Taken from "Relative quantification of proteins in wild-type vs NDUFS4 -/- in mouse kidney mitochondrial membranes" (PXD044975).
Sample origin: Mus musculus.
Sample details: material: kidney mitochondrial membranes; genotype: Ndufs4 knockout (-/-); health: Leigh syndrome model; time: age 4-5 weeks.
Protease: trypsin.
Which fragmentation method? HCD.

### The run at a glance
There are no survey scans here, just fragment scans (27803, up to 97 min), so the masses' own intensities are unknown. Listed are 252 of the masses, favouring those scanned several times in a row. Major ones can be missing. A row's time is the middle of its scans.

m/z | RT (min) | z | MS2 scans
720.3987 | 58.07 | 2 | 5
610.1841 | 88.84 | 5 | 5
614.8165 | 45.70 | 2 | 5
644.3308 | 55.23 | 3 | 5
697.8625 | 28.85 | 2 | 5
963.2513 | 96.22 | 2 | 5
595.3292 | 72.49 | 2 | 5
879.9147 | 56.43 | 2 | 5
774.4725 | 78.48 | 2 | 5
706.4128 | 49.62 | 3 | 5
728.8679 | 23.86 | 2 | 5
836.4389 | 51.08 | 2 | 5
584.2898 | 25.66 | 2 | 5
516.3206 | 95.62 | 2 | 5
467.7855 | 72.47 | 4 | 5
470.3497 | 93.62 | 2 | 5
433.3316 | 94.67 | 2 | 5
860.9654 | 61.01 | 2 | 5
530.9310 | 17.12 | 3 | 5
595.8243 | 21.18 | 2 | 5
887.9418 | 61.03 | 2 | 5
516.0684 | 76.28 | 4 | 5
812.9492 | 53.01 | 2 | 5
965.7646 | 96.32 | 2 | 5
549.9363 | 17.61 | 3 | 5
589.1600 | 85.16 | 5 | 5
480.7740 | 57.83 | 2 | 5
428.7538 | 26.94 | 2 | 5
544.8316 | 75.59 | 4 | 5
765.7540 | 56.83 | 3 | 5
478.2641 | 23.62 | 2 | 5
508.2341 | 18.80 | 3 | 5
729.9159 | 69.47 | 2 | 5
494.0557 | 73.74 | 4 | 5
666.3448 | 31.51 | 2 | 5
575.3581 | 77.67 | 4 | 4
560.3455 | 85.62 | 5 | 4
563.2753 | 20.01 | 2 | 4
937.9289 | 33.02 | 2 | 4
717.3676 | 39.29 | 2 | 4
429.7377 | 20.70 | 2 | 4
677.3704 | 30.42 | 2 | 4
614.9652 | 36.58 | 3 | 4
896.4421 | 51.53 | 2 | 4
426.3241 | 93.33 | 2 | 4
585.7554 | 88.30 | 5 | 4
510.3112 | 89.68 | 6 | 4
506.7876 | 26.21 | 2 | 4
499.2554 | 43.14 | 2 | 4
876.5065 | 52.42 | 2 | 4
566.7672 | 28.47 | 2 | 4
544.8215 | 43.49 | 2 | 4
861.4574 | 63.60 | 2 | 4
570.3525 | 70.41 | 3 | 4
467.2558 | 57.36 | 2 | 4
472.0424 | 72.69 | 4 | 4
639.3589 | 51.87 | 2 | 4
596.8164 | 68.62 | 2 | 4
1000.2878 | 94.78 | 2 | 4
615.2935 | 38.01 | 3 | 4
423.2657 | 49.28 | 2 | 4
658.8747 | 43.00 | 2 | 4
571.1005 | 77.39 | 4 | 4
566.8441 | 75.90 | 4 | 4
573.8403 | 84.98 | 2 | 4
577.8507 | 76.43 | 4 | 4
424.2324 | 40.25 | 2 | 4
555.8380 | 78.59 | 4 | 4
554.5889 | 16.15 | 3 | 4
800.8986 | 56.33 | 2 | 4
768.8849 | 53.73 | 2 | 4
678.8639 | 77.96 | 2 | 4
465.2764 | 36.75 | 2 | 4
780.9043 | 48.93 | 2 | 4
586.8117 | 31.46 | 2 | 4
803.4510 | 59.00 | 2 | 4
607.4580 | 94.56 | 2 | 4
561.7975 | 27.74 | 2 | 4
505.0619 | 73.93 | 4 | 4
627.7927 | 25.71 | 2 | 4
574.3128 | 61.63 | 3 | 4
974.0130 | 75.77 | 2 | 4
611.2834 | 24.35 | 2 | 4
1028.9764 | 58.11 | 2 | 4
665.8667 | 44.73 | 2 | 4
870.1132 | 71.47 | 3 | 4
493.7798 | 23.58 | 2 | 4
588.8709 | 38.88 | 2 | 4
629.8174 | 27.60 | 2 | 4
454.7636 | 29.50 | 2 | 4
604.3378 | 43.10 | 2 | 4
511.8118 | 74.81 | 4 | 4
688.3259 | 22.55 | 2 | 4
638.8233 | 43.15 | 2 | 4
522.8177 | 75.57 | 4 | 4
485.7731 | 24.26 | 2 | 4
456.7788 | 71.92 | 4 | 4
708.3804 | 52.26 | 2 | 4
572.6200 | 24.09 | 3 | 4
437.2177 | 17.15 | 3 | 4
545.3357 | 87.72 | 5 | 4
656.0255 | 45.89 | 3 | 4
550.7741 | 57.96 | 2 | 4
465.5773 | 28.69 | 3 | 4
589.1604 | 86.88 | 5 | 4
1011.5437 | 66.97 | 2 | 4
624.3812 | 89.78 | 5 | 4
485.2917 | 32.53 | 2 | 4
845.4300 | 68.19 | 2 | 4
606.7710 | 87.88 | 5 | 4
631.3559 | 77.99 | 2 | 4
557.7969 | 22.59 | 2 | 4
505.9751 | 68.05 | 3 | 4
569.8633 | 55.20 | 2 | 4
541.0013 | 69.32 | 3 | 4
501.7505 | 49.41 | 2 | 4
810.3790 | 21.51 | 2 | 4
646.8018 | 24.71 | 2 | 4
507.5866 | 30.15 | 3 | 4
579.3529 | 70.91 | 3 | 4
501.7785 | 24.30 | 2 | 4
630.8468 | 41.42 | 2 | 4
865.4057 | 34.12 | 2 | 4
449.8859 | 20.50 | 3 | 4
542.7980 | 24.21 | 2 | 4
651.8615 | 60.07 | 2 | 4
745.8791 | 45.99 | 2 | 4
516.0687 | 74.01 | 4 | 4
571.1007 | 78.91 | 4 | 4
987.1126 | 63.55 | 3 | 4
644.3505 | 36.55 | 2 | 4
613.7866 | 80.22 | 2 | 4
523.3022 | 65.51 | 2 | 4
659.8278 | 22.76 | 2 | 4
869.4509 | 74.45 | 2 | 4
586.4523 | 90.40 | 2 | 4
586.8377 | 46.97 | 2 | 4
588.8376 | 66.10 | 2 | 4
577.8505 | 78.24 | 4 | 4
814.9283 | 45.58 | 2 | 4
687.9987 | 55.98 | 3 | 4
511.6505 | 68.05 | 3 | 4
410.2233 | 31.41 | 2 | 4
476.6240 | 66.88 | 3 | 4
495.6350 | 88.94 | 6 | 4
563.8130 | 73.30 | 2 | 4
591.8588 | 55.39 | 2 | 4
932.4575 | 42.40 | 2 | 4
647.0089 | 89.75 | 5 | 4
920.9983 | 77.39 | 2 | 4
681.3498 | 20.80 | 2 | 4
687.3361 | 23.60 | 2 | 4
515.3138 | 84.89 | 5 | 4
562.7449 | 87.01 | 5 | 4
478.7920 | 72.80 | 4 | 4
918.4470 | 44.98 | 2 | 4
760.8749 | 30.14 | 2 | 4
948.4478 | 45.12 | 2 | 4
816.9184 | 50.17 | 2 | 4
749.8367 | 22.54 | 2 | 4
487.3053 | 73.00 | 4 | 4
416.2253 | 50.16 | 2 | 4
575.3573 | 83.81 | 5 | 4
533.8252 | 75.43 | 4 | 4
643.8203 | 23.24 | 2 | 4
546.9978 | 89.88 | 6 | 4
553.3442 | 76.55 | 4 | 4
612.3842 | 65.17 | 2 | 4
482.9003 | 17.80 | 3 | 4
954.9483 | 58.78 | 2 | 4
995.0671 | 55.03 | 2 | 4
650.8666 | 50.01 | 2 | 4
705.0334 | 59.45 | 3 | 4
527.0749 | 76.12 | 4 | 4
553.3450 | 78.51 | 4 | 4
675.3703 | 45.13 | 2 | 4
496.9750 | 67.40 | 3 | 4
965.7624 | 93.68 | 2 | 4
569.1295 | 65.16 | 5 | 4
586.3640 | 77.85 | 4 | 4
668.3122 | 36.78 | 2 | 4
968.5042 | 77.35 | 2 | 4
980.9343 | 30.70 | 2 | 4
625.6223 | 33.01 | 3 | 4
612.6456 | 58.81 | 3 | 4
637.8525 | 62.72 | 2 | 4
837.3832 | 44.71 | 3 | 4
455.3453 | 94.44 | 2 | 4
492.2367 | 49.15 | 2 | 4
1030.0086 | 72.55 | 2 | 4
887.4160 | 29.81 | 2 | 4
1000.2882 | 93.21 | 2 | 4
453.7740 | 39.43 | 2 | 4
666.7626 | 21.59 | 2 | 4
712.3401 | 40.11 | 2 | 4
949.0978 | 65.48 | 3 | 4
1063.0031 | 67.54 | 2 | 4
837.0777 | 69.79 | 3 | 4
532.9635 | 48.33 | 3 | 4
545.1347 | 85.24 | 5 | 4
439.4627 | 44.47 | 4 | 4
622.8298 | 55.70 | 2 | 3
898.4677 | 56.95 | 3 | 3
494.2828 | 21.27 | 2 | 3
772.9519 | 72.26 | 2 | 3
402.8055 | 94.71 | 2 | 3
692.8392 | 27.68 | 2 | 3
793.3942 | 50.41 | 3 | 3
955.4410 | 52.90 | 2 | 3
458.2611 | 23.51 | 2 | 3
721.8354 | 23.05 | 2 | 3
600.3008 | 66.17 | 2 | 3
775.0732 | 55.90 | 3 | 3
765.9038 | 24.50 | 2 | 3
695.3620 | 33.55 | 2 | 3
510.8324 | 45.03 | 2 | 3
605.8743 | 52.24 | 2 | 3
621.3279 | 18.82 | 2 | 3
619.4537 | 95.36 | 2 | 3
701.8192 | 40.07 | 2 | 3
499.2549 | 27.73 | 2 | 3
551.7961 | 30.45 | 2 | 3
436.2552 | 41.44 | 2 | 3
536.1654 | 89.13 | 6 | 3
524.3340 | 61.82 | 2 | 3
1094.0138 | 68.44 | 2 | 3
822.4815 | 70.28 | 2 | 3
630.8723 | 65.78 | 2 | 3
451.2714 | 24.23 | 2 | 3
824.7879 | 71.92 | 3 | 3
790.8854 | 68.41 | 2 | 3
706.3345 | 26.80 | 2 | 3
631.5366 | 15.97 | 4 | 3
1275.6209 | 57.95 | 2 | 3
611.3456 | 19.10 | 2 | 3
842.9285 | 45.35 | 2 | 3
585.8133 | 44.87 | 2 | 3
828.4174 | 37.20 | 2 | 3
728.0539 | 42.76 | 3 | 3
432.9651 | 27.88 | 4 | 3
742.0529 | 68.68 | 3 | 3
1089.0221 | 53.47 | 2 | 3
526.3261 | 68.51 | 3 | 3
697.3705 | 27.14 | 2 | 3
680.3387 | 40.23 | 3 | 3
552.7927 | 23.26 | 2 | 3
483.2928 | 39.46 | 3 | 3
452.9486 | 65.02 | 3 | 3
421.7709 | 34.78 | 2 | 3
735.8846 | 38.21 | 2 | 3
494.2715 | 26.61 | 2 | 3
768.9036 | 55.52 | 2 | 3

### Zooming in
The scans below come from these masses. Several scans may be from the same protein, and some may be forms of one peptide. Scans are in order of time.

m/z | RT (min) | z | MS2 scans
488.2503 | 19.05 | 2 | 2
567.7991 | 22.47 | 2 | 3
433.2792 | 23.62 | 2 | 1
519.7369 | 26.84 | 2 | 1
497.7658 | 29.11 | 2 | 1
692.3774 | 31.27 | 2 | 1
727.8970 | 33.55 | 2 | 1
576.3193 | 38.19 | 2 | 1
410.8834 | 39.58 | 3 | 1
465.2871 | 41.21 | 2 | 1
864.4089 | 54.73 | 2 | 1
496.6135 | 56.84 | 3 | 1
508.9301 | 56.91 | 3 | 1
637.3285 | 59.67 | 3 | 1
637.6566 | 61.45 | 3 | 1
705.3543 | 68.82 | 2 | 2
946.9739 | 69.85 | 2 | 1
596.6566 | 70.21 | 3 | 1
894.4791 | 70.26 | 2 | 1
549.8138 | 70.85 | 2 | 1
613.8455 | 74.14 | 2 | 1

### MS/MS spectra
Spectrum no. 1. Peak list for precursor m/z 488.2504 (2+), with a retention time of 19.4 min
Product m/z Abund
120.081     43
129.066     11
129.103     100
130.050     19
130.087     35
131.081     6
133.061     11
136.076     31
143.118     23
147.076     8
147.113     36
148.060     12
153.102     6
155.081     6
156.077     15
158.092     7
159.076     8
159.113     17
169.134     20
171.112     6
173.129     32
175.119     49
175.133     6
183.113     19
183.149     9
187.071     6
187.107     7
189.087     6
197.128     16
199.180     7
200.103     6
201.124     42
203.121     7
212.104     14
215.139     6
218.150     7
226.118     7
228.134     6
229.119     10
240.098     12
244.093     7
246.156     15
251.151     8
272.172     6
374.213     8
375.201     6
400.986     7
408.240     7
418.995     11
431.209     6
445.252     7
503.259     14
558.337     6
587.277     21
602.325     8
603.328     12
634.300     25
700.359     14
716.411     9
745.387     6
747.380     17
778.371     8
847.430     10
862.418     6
Shortlist:
* EVIMEQAR [high, 99%]
Source protein: Complex I intermediate-associated protein 30, mitochondrial (Ndufaf1, Q9CWX2)
Annotated peaks: 175.119 is y1, 246.156 is y2, 374.213 is y3, 503.259 is y4, 634.300 is y5, 747.380 is y6, 229.119 is b2, 158.092 is y1-NH3, 201.124 is a2

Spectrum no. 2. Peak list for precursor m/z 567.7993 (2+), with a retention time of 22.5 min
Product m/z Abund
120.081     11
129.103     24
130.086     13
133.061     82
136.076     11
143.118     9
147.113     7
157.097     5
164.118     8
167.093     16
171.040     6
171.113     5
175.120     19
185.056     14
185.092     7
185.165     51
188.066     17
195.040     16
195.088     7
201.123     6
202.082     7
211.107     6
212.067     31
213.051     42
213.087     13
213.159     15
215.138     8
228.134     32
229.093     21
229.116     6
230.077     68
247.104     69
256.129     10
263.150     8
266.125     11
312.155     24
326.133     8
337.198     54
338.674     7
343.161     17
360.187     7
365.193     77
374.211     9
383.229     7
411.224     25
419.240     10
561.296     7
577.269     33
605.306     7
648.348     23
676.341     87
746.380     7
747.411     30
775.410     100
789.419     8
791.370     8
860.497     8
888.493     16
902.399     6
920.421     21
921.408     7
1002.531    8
Shortlist:
* VAGHPDVVINN [high, 99%]
Source protein: 2,4-dienoyl-CoA reductase [(3E)-enoyl-CoA-producing], mitochondrial (Decr1, Q9CQ62)
Annotated peaks: 133.061 is y1, 247.104 is y2, 360.187 is y3, 171.113 is b2, 228.134 is b3, 365.193 is b4, 577.269 is b6, 676.341 is b7, 338.674 is b7^2+, 775.410 is b8, 888.493 is b9, 1002.531 is b10, 229.093 is y2-H2O, 230.077 is y2-NH3, 343.161 is y3-NH3, 143.118 is a2, 337.198 is a4, 648.348 is a7, 747.411 is a8, 860.497 is a9, 167.093 is int GH-CO, 185.092 is int PD-CO, 185.165 is int VI-CO, 195.088 is int GH, 213.087 is int PD, 213.159 is int VI, 266.125 is int AGH, 312.155 is int PDV, 411.224 is int PDVV

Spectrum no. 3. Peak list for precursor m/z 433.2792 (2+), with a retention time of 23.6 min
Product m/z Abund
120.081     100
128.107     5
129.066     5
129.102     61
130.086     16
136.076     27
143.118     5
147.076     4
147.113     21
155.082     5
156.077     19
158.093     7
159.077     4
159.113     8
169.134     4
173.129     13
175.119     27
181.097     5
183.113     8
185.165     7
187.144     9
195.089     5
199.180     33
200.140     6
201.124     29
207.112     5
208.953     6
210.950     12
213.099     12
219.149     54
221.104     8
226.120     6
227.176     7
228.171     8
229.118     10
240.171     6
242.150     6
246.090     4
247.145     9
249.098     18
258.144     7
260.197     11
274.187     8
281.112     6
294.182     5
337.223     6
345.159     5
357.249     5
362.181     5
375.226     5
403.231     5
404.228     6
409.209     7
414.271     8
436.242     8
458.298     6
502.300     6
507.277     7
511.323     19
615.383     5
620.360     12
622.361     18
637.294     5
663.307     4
Shortlist:
* IIQPGPIK [high, 99%]
Source protein: 2,4-dienoyl-CoA reductase [(3E)-enoyl-CoA-producing], mitochondrial (Decr1, Q9CQ62)
Annotated peaks: 147.113 is y1, 260.197 is y2, 357.249 is y3, 414.271 is y4, 511.323 is y5, 227.176 is b2, 129.102 is y1-H2O, 130.086 is y1-NH3, 622.361 is y6-NH3, 337.223 is b3-H2O, 199.180 is a2

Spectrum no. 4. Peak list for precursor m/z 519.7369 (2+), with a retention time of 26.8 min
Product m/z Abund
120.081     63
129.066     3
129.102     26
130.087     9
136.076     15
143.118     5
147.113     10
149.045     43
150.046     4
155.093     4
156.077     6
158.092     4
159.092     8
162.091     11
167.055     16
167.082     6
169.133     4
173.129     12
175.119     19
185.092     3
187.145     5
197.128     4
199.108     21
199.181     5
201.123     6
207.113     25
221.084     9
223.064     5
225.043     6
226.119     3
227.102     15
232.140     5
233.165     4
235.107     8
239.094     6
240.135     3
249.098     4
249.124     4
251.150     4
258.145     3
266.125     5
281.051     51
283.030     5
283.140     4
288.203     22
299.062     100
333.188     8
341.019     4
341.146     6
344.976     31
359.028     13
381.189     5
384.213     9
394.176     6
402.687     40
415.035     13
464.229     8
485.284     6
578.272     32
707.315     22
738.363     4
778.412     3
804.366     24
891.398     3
Shortlist:
* FSPENMTGR [high, 99%]
Source protein: Cytochrome P450 4B1 (Cyp4b1, Q64462)
Annotated peaks: 175.119 is y1, 232.140 is y2, 333.188 is y3, 464.229 is y4, 578.272 is y5, 707.315 is y6, 804.366 is y7, 402.687 is y7^2+, 891.398 is y8, 235.107 is b2, 158.092 is y1-NH3, 394.176 is y7-NH3^2+, 207.113 is a2, 341.146 is int PEN, 120.081 is imm(F)

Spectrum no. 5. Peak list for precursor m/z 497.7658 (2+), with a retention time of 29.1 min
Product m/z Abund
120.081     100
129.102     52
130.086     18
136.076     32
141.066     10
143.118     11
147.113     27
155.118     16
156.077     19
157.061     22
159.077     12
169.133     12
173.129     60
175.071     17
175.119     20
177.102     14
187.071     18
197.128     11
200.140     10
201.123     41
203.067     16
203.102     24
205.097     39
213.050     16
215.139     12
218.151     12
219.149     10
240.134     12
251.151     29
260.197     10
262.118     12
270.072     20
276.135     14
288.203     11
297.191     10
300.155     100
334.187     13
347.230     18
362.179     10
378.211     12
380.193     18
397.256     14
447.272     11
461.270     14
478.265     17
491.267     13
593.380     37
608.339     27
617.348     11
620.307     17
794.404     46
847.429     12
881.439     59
Shortlist:
* LSGEFNSLK [high, 99%]
Source protein: 2,4-dienoyl-CoA reductase [(3E)-enoyl-CoA-producing], mitochondrial (Decr1, Q9CQ62)
Annotated peaks: 147.113 is y1, 260.197 is y2, 347.230 is y3, 461.270 is y4, 608.339 is y5, 794.404 is y7, 881.439 is y8, 201.123 is b2, 129.102 is y1-H2O, 130.086 is y1-NH3, 240.134 is b3-H2O, 173.129 is a2, 120.081 is imm(F)

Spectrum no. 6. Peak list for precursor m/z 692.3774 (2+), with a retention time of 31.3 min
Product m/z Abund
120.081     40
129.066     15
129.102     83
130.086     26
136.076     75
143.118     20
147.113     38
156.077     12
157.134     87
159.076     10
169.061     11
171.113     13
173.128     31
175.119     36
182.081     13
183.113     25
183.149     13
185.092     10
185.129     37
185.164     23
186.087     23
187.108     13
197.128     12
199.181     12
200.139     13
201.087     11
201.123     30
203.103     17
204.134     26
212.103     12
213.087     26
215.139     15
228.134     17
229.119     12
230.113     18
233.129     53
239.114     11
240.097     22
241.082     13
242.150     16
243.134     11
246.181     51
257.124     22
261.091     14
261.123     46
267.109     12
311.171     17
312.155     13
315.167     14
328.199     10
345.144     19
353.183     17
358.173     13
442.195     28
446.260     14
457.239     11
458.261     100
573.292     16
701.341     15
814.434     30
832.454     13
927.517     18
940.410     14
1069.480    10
Shortlist:
* VTQQLIQDPDVK [high, 99%]
Source protein: Arylacetamide deacetylase (Aadac, Q99PG0)
Annotated peaks: 147.113 is y1, 246.181 is y2, 458.261 is y4, 573.292 is y5, 701.341 is y6, 814.434 is y7, 927.517 is y8, 201.123 is b2, 457.239 is b4, 129.102 is y1-H2O, 130.086 is y1-NH3, 183.113 is b2-H2O, 311.171 is b3-H2O, 312.155 is b3-NH3, 173.128 is a2, 358.173 is int TQQ

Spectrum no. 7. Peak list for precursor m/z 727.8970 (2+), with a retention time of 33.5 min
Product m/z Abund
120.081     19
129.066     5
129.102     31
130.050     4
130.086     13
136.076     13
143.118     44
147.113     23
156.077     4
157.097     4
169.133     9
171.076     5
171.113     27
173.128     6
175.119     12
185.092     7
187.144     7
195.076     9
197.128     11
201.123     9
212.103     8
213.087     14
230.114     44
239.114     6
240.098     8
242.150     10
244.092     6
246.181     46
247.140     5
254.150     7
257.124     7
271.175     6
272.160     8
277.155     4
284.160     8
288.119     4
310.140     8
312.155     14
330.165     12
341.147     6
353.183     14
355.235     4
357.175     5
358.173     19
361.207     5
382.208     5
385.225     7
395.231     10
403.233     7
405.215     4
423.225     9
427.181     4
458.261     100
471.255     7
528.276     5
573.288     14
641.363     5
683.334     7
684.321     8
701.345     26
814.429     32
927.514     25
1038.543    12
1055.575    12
Compared with scan 6, this peptide measures about 71.04 Da heavier. The peaks in common include scan 6's y1, y2, y4, y5, y6, y7 and y8. Moved by the same mass: that scan's b2 to 272.160 (b3 here), b4 to 528.276 (b5 here).
Shortlist:
* AVTQQLIQDPDVK [high, 99%]
Source protein: Arylacetamide deacetylase (Aadac, Q99PG0)
Annotated peaks: 147.113 is y1, 246.181 is y2, 361.207 is y3, 458.261 is y4, 573.288 is y5, 701.345 is y6, 814.429 is y7, 927.514 is y8, 1055.575 is y9, 171.113 is b2, 272.160 is b3, 528.276 is b5, 641.363 is b6, 129.102 is y1-H2O, 130.086 is y1-NH3, 683.334 is y6-H2O, 684.321 is y6-NH3, 1038.543 is y9-NH3, 254.150 is b3-H2O, 382.208 is b4-H2O, 143.118 is a2, 173.128 is int VT-CO, 185.092 is int DP-CO, 201.123 is int VT, 212.103 is int TQ-H2O, 213.087 is int DP, 230.114 is int TQ, 242.150 is int QL, 244.092 is int QD, 257.124 is int QQ, 312.155 is int PDV, 341.147 is int QDP, 355.235 is int QLI, 357.175 is int IQD, 358.173 is int TQQ, 427.181 is int DPDV, 471.255 is int TQQL

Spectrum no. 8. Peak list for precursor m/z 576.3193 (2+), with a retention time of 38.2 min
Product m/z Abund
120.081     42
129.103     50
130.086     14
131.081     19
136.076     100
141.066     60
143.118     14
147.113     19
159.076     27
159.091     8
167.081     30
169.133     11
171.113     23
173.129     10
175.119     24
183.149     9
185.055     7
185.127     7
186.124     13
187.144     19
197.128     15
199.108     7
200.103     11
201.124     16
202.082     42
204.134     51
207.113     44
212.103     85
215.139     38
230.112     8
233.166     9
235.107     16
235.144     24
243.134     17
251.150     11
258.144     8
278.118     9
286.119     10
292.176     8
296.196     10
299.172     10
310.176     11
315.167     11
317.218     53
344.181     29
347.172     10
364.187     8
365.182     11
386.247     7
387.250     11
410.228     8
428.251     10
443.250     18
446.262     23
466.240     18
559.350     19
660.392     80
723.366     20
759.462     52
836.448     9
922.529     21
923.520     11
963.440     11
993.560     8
Shortlist:
* GTAYVTLEIGK [high, 99%]
Source protein: 2,4-dienoyl-CoA reductase [(3E)-enoyl-CoA-producing], mitochondrial (Decr1, Q9CQ62)
Annotated peaks: 147.113 is y1, 204.134 is y2, 317.218 is y3, 446.262 is y4, 559.350 is y5, 660.392 is y6, 759.462 is y7, 922.529 is y8, 993.560 is y9, 159.076 is b2, 230.112 is b3, 129.103 is y1-H2O, 130.086 is y1-NH3, 186.124 is y2-H2O, 428.251 is y4-H2O, 141.066 is b2-H2O, 212.103 is b3-H2O, 131.081 is a2, 143.118 is int IG-CO, 171.113 is int IG, 173.129 is int VT-CO, 187.144 is int TL-CO, 197.128 is int TL-H2O, 201.124 is int VT, 207.113 is int AY-CO, 215.139 is int TL, 235.107 is int AY, 243.134 is int LE, 344.181 is int TLE, 364.187 is int YVT, 443.250 is int VTLE, 136.076 is imm(Y)

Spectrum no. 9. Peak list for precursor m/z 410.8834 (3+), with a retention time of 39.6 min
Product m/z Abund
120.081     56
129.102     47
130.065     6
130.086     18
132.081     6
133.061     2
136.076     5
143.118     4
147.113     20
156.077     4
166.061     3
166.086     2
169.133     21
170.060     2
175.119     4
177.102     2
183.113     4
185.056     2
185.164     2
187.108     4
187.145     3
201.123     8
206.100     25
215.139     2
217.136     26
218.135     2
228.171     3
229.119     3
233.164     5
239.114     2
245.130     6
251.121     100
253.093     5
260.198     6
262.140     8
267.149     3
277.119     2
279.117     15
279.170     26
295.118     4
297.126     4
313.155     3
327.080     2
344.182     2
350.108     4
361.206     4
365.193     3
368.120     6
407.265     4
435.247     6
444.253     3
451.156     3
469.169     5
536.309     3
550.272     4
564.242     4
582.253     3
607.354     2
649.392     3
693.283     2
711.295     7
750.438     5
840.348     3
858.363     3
Shortlist:
* LDDHTLEFLK [high, 99%]
Source protein: Collectrin (Cltrn, Q9ESG4)
Annotated peaks: 147.113 is y1, 260.198 is y2, 407.265 is y3, 536.309 is y4, 649.392 is y5, 750.438 is y6, 444.253 is y7^2+, 229.119 is b2, 582.253 is b5, 129.102 is y1-H2O, 130.086 is y1-NH3, 435.247 is y7-H2O^2+, 550.272 is y9-H2O^2+, 564.242 is b5-H2O, 201.123 is a2, 344.182 is int TLE, 368.120 is int DDH, 469.169 is int DDHT, 120.081 is imm(F)

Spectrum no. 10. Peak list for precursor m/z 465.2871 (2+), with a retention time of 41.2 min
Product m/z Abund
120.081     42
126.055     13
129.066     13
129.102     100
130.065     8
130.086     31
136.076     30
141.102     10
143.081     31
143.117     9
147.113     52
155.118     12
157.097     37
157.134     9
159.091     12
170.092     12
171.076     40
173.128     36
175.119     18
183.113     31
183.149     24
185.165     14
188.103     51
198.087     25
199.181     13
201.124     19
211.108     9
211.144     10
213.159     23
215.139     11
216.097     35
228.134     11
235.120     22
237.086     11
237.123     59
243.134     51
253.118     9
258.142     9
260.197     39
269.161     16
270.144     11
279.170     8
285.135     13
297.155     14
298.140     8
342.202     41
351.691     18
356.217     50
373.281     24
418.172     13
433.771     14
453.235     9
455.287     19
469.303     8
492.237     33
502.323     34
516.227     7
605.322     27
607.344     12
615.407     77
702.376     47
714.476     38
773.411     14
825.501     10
Shortlist:
* NTVLELIK [high, 99%]
Source protein: 2,4-dienoyl-CoA reductase [(3E)-enoyl-CoA-producing], mitochondrial (Decr1, Q9CQ62)
Annotated peaks: 147.113 is y1, 260.197 is y2, 373.281 is y3, 502.323 is y4, 615.407 is y5, 714.476 is y6, 216.097 is b2, 129.102 is y1-H2O, 130.086 is y1-NH3, 198.087 is b2-H2O, 297.155 is b3-H2O, 298.140 is b3-NH3, 188.103 is a2, 342.202 is int VLE, 356.217 is int LEL, 455.287 is int VLEL, 469.303 is int LELI

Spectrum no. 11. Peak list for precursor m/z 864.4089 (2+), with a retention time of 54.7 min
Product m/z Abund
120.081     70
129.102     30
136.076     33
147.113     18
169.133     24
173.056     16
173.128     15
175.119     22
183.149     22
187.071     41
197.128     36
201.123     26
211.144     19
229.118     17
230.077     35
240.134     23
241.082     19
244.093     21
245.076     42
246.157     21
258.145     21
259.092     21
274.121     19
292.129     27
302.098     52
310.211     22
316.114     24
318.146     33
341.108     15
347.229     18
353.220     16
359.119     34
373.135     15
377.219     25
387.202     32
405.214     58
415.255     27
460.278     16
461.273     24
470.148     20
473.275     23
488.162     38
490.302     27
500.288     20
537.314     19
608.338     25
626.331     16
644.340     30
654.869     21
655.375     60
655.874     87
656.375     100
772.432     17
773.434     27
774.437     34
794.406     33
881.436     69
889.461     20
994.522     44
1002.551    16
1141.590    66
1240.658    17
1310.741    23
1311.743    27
Against scan 5, the neutral mass is about 733.29 Da heavier. The peaks in common include scan 5's y1, y3, y4, y5, y7 and y8.
Shortlist:
* DGGEEVFLSGEFNSLK [high, 99%]
Source protein: 2,4-dienoyl-CoA reductase [(3E)-enoyl-CoA-producing], mitochondrial (Decr1, Q9CQ62)
Annotated peaks: 147.113 is y1, 347.229 is y3, 461.273 is y4, 608.338 is y5, 794.406 is y7, 881.436 is y8, 994.522 is y9, 1141.590 is y10, 1240.658 is y11, 173.056 is b2, 230.077 is b3, 359.119 is b4, 488.162 is b5, 129.102 is y1-H2O, 341.108 is b4-H2O, 470.148 is b5-H2O, 240.134 is int LSG-H2O, 244.093 is int GGE, 258.145 is int LSG, 316.114 is int GEE, 373.135 is int GGEE, 405.214 is int FLSG, 120.081 is imm(F)

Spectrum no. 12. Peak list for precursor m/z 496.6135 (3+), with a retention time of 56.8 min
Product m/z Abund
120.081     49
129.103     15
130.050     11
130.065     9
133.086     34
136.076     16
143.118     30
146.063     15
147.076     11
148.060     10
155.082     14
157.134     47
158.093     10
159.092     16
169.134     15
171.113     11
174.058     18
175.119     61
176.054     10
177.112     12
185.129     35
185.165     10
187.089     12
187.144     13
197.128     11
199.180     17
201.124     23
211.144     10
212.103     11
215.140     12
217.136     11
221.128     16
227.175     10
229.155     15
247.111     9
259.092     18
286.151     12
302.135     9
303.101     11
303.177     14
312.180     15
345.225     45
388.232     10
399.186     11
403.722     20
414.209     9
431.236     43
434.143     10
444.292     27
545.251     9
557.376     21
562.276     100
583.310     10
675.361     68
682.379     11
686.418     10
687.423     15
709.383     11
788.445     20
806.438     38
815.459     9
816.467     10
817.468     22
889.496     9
Shortlist:
* LAVSDLTLLMQQR [high, 99%]
Source protein: Cytochrome P450 4B1 (Cyp4b1, Q64462)
Annotated peaks: 175.119 is y1, 303.177 is y2, 431.236 is y3, 562.276 is y4, 675.361 is y5, 788.445 is y6, 889.496 is y7, 185.129 is b2, 158.093 is y1-NH3, 286.151 is y2-NH3, 414.209 is y3-NH3, 545.251 is y4-NH3, 682.379 is b7-H2O, 157.134 is a2, 302.135 is int VSD

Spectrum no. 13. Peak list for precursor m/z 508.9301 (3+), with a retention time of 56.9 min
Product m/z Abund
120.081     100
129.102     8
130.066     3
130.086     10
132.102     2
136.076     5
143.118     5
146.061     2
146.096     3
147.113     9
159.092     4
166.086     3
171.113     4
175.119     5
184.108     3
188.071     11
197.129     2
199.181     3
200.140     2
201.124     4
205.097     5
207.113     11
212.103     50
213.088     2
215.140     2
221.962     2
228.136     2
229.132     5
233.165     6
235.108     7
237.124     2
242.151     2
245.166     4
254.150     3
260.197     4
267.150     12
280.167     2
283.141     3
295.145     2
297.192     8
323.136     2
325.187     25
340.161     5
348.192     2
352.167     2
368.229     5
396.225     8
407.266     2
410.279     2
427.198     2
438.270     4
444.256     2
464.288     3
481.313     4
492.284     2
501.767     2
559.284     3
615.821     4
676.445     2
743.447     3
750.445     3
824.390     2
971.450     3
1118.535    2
Against scan 9, this peptide measures about 294.14 Da heavier. Recurring here: that scan's y1, y2, y3, y6 and y7^2+.
Shortlist:
* FFLDDHTLEFLK [fairly high, 95%]
Source protein: Collectrin (Cltrn, Q9ESG4)
Annotated peaks: 147.113 is y1, 260.197 is y2, 407.266 is y3, 750.445 is y6, 444.256 is y7^2+, 501.767 is y8^2+, 559.284 is y9^2+, 615.821 is y10^2+, 295.145 is b2, 1118.535 is b9, 129.102 is y1-H2O, 130.086 is y1-NH3, 971.450 is b8-H2O, 267.150 is a2, 120.081 is imm(F)

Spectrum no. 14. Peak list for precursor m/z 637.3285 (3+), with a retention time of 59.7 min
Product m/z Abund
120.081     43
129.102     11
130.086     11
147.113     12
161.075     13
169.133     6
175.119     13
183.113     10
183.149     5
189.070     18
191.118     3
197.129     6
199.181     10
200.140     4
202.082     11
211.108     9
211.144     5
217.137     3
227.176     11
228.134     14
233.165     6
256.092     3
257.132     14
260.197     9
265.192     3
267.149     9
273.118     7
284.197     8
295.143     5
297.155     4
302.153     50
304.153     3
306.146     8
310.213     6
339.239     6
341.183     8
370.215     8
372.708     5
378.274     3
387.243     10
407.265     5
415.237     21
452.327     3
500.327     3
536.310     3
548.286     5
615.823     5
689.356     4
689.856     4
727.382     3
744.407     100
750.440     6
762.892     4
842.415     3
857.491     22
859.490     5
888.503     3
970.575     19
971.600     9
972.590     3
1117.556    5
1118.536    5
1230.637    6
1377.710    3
Compared with scan 13, the neutral mass is about 385.20 Da heavier. Shared peaks include scan 13's y1, y2, y3, y6 and y10^2+.
Shortlist:
* INSAFFLDDHTLEFLK [high, 99%]
Source protein: Collectrin (Cltrn, Q9ESG4)
Annotated peaks: 147.113 is y1, 260.197 is y2, 407.265 is y3, 536.310 is y4, 750.440 is y6, 1117.556 is y9, 1230.637 is y10, 615.823 is y10^2+, 1377.710 is y11, 689.356 is y11^2+, 762.892 is y12^2+, 228.134 is b2, 129.102 is y1-H2O, 130.086 is y1-NH3, 211.108 is b2-NH3, 297.155 is b3-H2O, 200.140 is a2, 273.118 is int NSA, 306.146 is int SAF, 120.081 is imm(F), 689.856 is y11^2+ M+1

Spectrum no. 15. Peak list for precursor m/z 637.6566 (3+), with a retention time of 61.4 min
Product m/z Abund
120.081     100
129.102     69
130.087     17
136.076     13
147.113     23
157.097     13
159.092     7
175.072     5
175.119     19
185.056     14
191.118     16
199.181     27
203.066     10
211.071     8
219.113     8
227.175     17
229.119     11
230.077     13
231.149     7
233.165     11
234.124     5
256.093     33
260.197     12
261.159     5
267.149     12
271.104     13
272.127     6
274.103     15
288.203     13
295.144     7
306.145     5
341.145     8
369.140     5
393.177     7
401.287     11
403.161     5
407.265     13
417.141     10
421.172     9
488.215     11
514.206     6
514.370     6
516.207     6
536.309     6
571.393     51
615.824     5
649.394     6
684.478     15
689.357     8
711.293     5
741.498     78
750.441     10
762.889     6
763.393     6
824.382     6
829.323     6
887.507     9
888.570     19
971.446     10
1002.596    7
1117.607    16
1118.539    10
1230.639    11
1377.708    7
Against scan 14, this peptide measures about 0.98 Da heavier. Recurring here: that scan's y3, y4, y6, y10, y10^2+, y11, y11^2+ and y12^2+. Shifted by that mass: scan 14's b2 to 229.119.
Shortlist:
* IN(deam)SAFFLDDHTLEFLK [high, 98%]
Source protein: Collectrin (Cltrn, Q9ESG4)
Annotated peaks: 147.113 is y1, 260.197 is y2, 407.265 is y3, 536.309 is y4, 649.394 is y5, 750.441 is y6, 887.507 is y7, 1230.639 is y10, 615.824 is y10^2+, 1377.708 is y11, 689.357 is y11^2+, 762.889 is y12^2+, 229.119 is b2, 129.102 is y1-H2O, 130.087 is y1-NH3, 256.093 is int N(deam)SA-H2O, 274.103 is int N(deam)SA, 306.145 is int SAF, 421.172 is int N(deam)SAF, 120.081 is imm(F), 763.393 is y12^2+ M+1

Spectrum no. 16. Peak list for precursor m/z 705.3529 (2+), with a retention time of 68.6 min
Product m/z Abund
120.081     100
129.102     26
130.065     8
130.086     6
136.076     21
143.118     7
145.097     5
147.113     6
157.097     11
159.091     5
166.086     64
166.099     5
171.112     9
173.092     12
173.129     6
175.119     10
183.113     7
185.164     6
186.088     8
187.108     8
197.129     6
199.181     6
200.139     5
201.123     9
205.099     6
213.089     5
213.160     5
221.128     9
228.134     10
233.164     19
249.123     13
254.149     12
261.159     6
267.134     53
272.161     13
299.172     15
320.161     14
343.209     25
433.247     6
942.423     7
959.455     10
Shortlist:
* LGTMEELANLATF [fairly high, 90%]
Source protein: 2,4-dienoyl-CoA reductase [(3E)-enoyl-CoA-producing], mitochondrial (Decr1, Q9CQ62)
Annotated peaks: 166.086 is y1, 267.134 is y2, 171.112 is b2, 272.161 is b3, 959.455 is b9, 249.123 is y2-H2O, 320.161 is y3-H2O, 433.247 is y4-H2O, 254.149 is b3-H2O, 942.423 is b9-NH3, 143.118 is a2, 145.097 is int AT-CO, 173.092 is int AT, 186.088 is int AN, 200.139 is int NL-CO, 228.134 is int NL, 299.172 is int LAN, 120.081 is imm(F)

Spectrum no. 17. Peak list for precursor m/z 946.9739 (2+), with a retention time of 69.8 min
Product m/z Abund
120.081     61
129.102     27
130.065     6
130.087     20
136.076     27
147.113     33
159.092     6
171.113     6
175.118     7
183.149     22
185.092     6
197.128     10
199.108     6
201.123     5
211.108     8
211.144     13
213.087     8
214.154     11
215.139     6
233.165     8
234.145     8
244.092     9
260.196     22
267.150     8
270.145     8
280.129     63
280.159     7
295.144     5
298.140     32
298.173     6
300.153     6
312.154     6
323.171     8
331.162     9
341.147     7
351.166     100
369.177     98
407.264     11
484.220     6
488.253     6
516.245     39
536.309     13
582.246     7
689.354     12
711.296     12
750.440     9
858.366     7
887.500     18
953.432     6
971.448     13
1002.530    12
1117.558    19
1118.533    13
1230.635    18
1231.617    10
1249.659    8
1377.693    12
Against scan 14, the neutral mass is about 17.03 Da lighter. Shared peaks include that scan's y2, y3, y4, y6, y9, y10, y11 and y11^2+. Moved by the same mass: that scan's b2 to 211.108.
Shortlist:
* IN(-nh3)SAFFLDDHTLEFLK [medium, 75%]
Source protein: Collectrin (Cltrn, Q9ESG4), if the peptide is right
Annotated peaks: 147.113 is y1, 260.196 is y2, 407.264 is y3, 536.309 is y4, 750.440 is y6, 887.500 is y7, 1002.530 is y8, 1117.558 is y9, 1230.635 is y10, 1377.693 is y11, 689.354 is y11^2+, 211.108 is b2, 298.140 is b3, 369.177 is b4, 516.245 is b5, 129.102 is y1-H2O, 130.087 is y1-NH3, 280.129 is b3-H2O, 351.166 is b4-H2O, 270.145 is a3, 488.253 is a5, 197.128 is int TL-H2O, 215.139 is int TL, 267.150 is int FF-CO, 295.144 is int FF, 120.081 is imm(F)

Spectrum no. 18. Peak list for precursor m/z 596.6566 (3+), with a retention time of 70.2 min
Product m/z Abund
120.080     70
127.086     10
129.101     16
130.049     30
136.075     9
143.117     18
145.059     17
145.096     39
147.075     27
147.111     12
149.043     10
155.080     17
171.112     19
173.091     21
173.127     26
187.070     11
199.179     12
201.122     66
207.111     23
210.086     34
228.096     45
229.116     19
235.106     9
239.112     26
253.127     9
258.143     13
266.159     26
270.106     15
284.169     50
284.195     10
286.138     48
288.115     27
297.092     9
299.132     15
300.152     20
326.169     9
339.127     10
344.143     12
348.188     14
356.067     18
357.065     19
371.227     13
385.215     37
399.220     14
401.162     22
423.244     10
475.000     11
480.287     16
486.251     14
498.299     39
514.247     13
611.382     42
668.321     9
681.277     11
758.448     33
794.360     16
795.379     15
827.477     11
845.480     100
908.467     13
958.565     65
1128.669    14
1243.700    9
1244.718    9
Shortlist:
* GSTADLDGLLSFLLTHK [high, 99%]
Source protein: Transient receptor potential cation channel subfamily V member 4 (Trpv4, Q9EPK8)
Annotated peaks: 147.111 is y1, 284.169 is y2, 385.215 is y3, 498.299 is y4, 611.382 is y5, 758.448 is y6, 845.480 is y7, 423.244 is y7^2+, 958.565 is y8, 1128.669 is y10, 1243.700 is y11, 145.059 is b2, 129.101 is y1-H2O, 266.159 is y2-H2O, 480.287 is y4-H2O, 827.477 is y7-H2O, 228.096 is b3-H2O, 299.132 is b4-H2O, 143.117 is int GL-CO, 145.096 is int TA-CO, 155.080 is int TA-H2O, 171.112 is int GL, 173.091 is int TA, 173.127 is int LS-CO, 187.070 is int AD, 201.122 is int LS, 207.111 is int SF-CO, 229.116 is int DL, 235.106 is int SF, 239.112 is int TH, 270.106 is int TAD-H2O, 284.195 is int GLL, 286.138 is int LDG, 288.115 is int TAD, 300.152 is int ADL, 344.143 is int DLD, 348.188 is int LSF, 371.227 is int GLLS, 399.220 is int LDGL, 401.162 is int DLDG, 120.080 is imm(F)

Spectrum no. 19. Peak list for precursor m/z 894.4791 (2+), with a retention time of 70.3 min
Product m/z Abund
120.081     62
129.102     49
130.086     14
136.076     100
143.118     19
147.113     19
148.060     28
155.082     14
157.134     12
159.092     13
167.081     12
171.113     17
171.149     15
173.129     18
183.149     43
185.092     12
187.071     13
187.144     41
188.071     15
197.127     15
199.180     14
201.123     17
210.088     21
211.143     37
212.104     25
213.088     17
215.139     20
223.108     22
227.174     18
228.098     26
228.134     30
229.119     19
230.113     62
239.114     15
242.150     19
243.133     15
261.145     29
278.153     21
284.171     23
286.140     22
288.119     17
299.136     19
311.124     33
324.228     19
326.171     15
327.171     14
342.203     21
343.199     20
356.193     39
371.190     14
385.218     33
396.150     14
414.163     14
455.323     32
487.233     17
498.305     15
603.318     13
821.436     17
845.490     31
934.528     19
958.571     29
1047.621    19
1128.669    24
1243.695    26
Same neutral mass as scan 18, at another charge and at about the same time. The peaks in common include that scan's y1, y2, y3, y4, y7, y8, y10 and y11.
Shortlist:
* GSTADLDGLLSFLLTHK [high, 99%]
Source protein: Transient receptor potential cation channel subfamily V member 4 (Trpv4, Q9EPK8)
Annotated peaks: 147.113 is y1, 284.171 is y2, 385.218 is y3, 498.305 is y4, 845.490 is y7, 958.571 is y8, 1128.669 is y10, 1243.695 is y11, 821.436 is b16^2+, 129.102 is y1-H2O, 130.086 is y1-NH3, 228.098 is b3-H2O, 299.136 is b4-H2O, 414.163 is b5-H2O, 286.140 is int LDG, 288.119 is int TAD, 120.081 is imm(F)

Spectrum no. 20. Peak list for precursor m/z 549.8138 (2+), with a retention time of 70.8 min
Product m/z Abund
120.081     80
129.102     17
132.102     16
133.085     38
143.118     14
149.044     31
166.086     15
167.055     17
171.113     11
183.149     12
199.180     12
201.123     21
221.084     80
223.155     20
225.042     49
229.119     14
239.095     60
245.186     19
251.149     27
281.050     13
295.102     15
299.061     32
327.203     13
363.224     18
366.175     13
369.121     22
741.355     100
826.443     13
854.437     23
Shortlist:
* HLDFLDILL [high, 99%]
Source protein: Cytochrome P450 4B1 (Cyp4b1, Q64462) (or a close relative)
Annotated peaks: 132.102 is y1, 245.186 is y2, 251.149 is b2, 366.175 is b3, 741.355 is b6, 854.437 is b7, 223.155 is a2, 826.443 is a7, 120.081 is imm(F)

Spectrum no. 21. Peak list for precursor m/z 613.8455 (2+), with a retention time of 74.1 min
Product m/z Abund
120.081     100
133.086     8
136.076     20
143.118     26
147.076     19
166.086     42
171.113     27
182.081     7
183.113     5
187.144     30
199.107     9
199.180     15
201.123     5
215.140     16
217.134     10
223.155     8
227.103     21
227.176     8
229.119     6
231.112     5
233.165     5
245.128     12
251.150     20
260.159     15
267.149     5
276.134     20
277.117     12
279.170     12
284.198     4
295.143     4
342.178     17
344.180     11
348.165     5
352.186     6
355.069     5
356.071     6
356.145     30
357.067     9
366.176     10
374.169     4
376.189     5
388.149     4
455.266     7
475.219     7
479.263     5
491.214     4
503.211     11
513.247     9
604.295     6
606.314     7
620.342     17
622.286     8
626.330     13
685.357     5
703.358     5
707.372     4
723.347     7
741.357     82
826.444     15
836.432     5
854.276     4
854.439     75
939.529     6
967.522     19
Compared with scan 20, the neutral mass is about 128.06 Da heavier. Shared peaks include scan 20's b2, b3, b6 and b7. Shifted by that mass: that scan's y1 to 260.159 (y3 here).
Shortlist:
* HLDFLDILLGA [high, 99%]
Source protein: Cytochrome P450 4B1 (Cyp4b1, Q64462)
Annotated peaks: 147.076 is y2, 260.159 is y3, 251.150 is b2, 366.176 is b3, 513.247 is b4, 626.330 is b5, 741.357 is b6, 854.439 is b7, 967.522 is b8, 348.165 is b3-H2O, 723.347 is b6-H2O, 836.432 is b7-H2O, 223.155 is a2, 826.444 is a7, 939.529 is a8, 143.118 is int LG-CO, 171.113 is int LG, 199.180 is int IL-CO, 201.123 is int LD-CO, 227.176 is int IL, 229.119 is int LD, 284.198 is int LLG, 376.189 is int LDF, 491.214 is int DFLD, 120.081 is imm(F)

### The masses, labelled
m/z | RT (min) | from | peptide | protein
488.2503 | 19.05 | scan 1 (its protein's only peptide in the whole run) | EVIMEQAR | Ndufaf1 (rests on one peptide)
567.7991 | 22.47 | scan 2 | VAGHPDVVINN | Decr1
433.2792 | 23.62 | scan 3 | IIQPGPIK | Decr1
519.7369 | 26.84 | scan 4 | FSPENMTGR | Cyp4b1
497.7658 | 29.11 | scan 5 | LSGEFNSLK | Decr1
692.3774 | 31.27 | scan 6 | VTQQLIQDPDVK | Aadac
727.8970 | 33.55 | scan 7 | AVTQQLIQDPDVK | Aadac
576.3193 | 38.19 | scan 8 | GTAYVTLEIGK | Decr1
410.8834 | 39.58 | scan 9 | LDDHTLEFLK | Cltrn
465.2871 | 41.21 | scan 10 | NTVLELIK | Decr1
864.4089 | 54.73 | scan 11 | DGGEEVFLSGEFNSLK | Decr1
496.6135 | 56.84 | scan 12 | LAVSDLTLLMQQR | Cyp4b1
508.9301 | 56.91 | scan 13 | FFLDDHTLEFLK | Cltrn
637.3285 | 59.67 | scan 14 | INSAFFLDDHTLEFLK | Cltrn
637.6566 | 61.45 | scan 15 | IN(deam)SAFFLDDHTLEFLK | Cltrn
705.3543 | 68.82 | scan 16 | LGTMEELANLATF | Decr1
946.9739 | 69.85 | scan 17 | IN(-nh3)SAFFLDDHTLEFLK (uncertain) | Cltrn, if the peptide is right
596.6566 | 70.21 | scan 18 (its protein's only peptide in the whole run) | GSTADLDGLLSFLLTHK | Trpv4 (rests on one peptide)
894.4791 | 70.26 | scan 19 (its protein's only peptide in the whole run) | GSTADLDGLLSFLLTHK | Trpv4 (rests on one peptide)
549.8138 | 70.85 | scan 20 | HLDFLDILL | Cyp4b1 (or a close relative)
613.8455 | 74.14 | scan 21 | HLDFLDILLGA | Cyp4b1

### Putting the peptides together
- Scans 2, 3, 5, 8, 10, 11 and 16: 7 peptides of 2,4-dienoyl-CoA reductase [(3E)-enoyl-CoA-producing], mitochondrial (Decr1, Q9CQ62). These scans cover residues 126-144, 171-181, 237-244, 271-283 and 300-315 of its 335 residues.
- Scans 4, 12, 20 and 21: 4 peptides of Cytochrome P450 4B1 (Cyp4b1, Q64462). These scans cover residues 213-225, 282-292 and 430-438 of its 511 residues. 1 of the peptides could also come from a close relative.
- Scans 6 and 7: 2 peptides of Arylacetamide deacetylase (Aadac, Q99PG0). These scans cover residues 196-208 of its 398 residues.
- Scans 9, 13, 14 and 15: 3 peptides of Collectrin (Cltrn, Q9ESG4). These scans cover residues 112-127 of its 222 residues. Scan 17 may belong here too.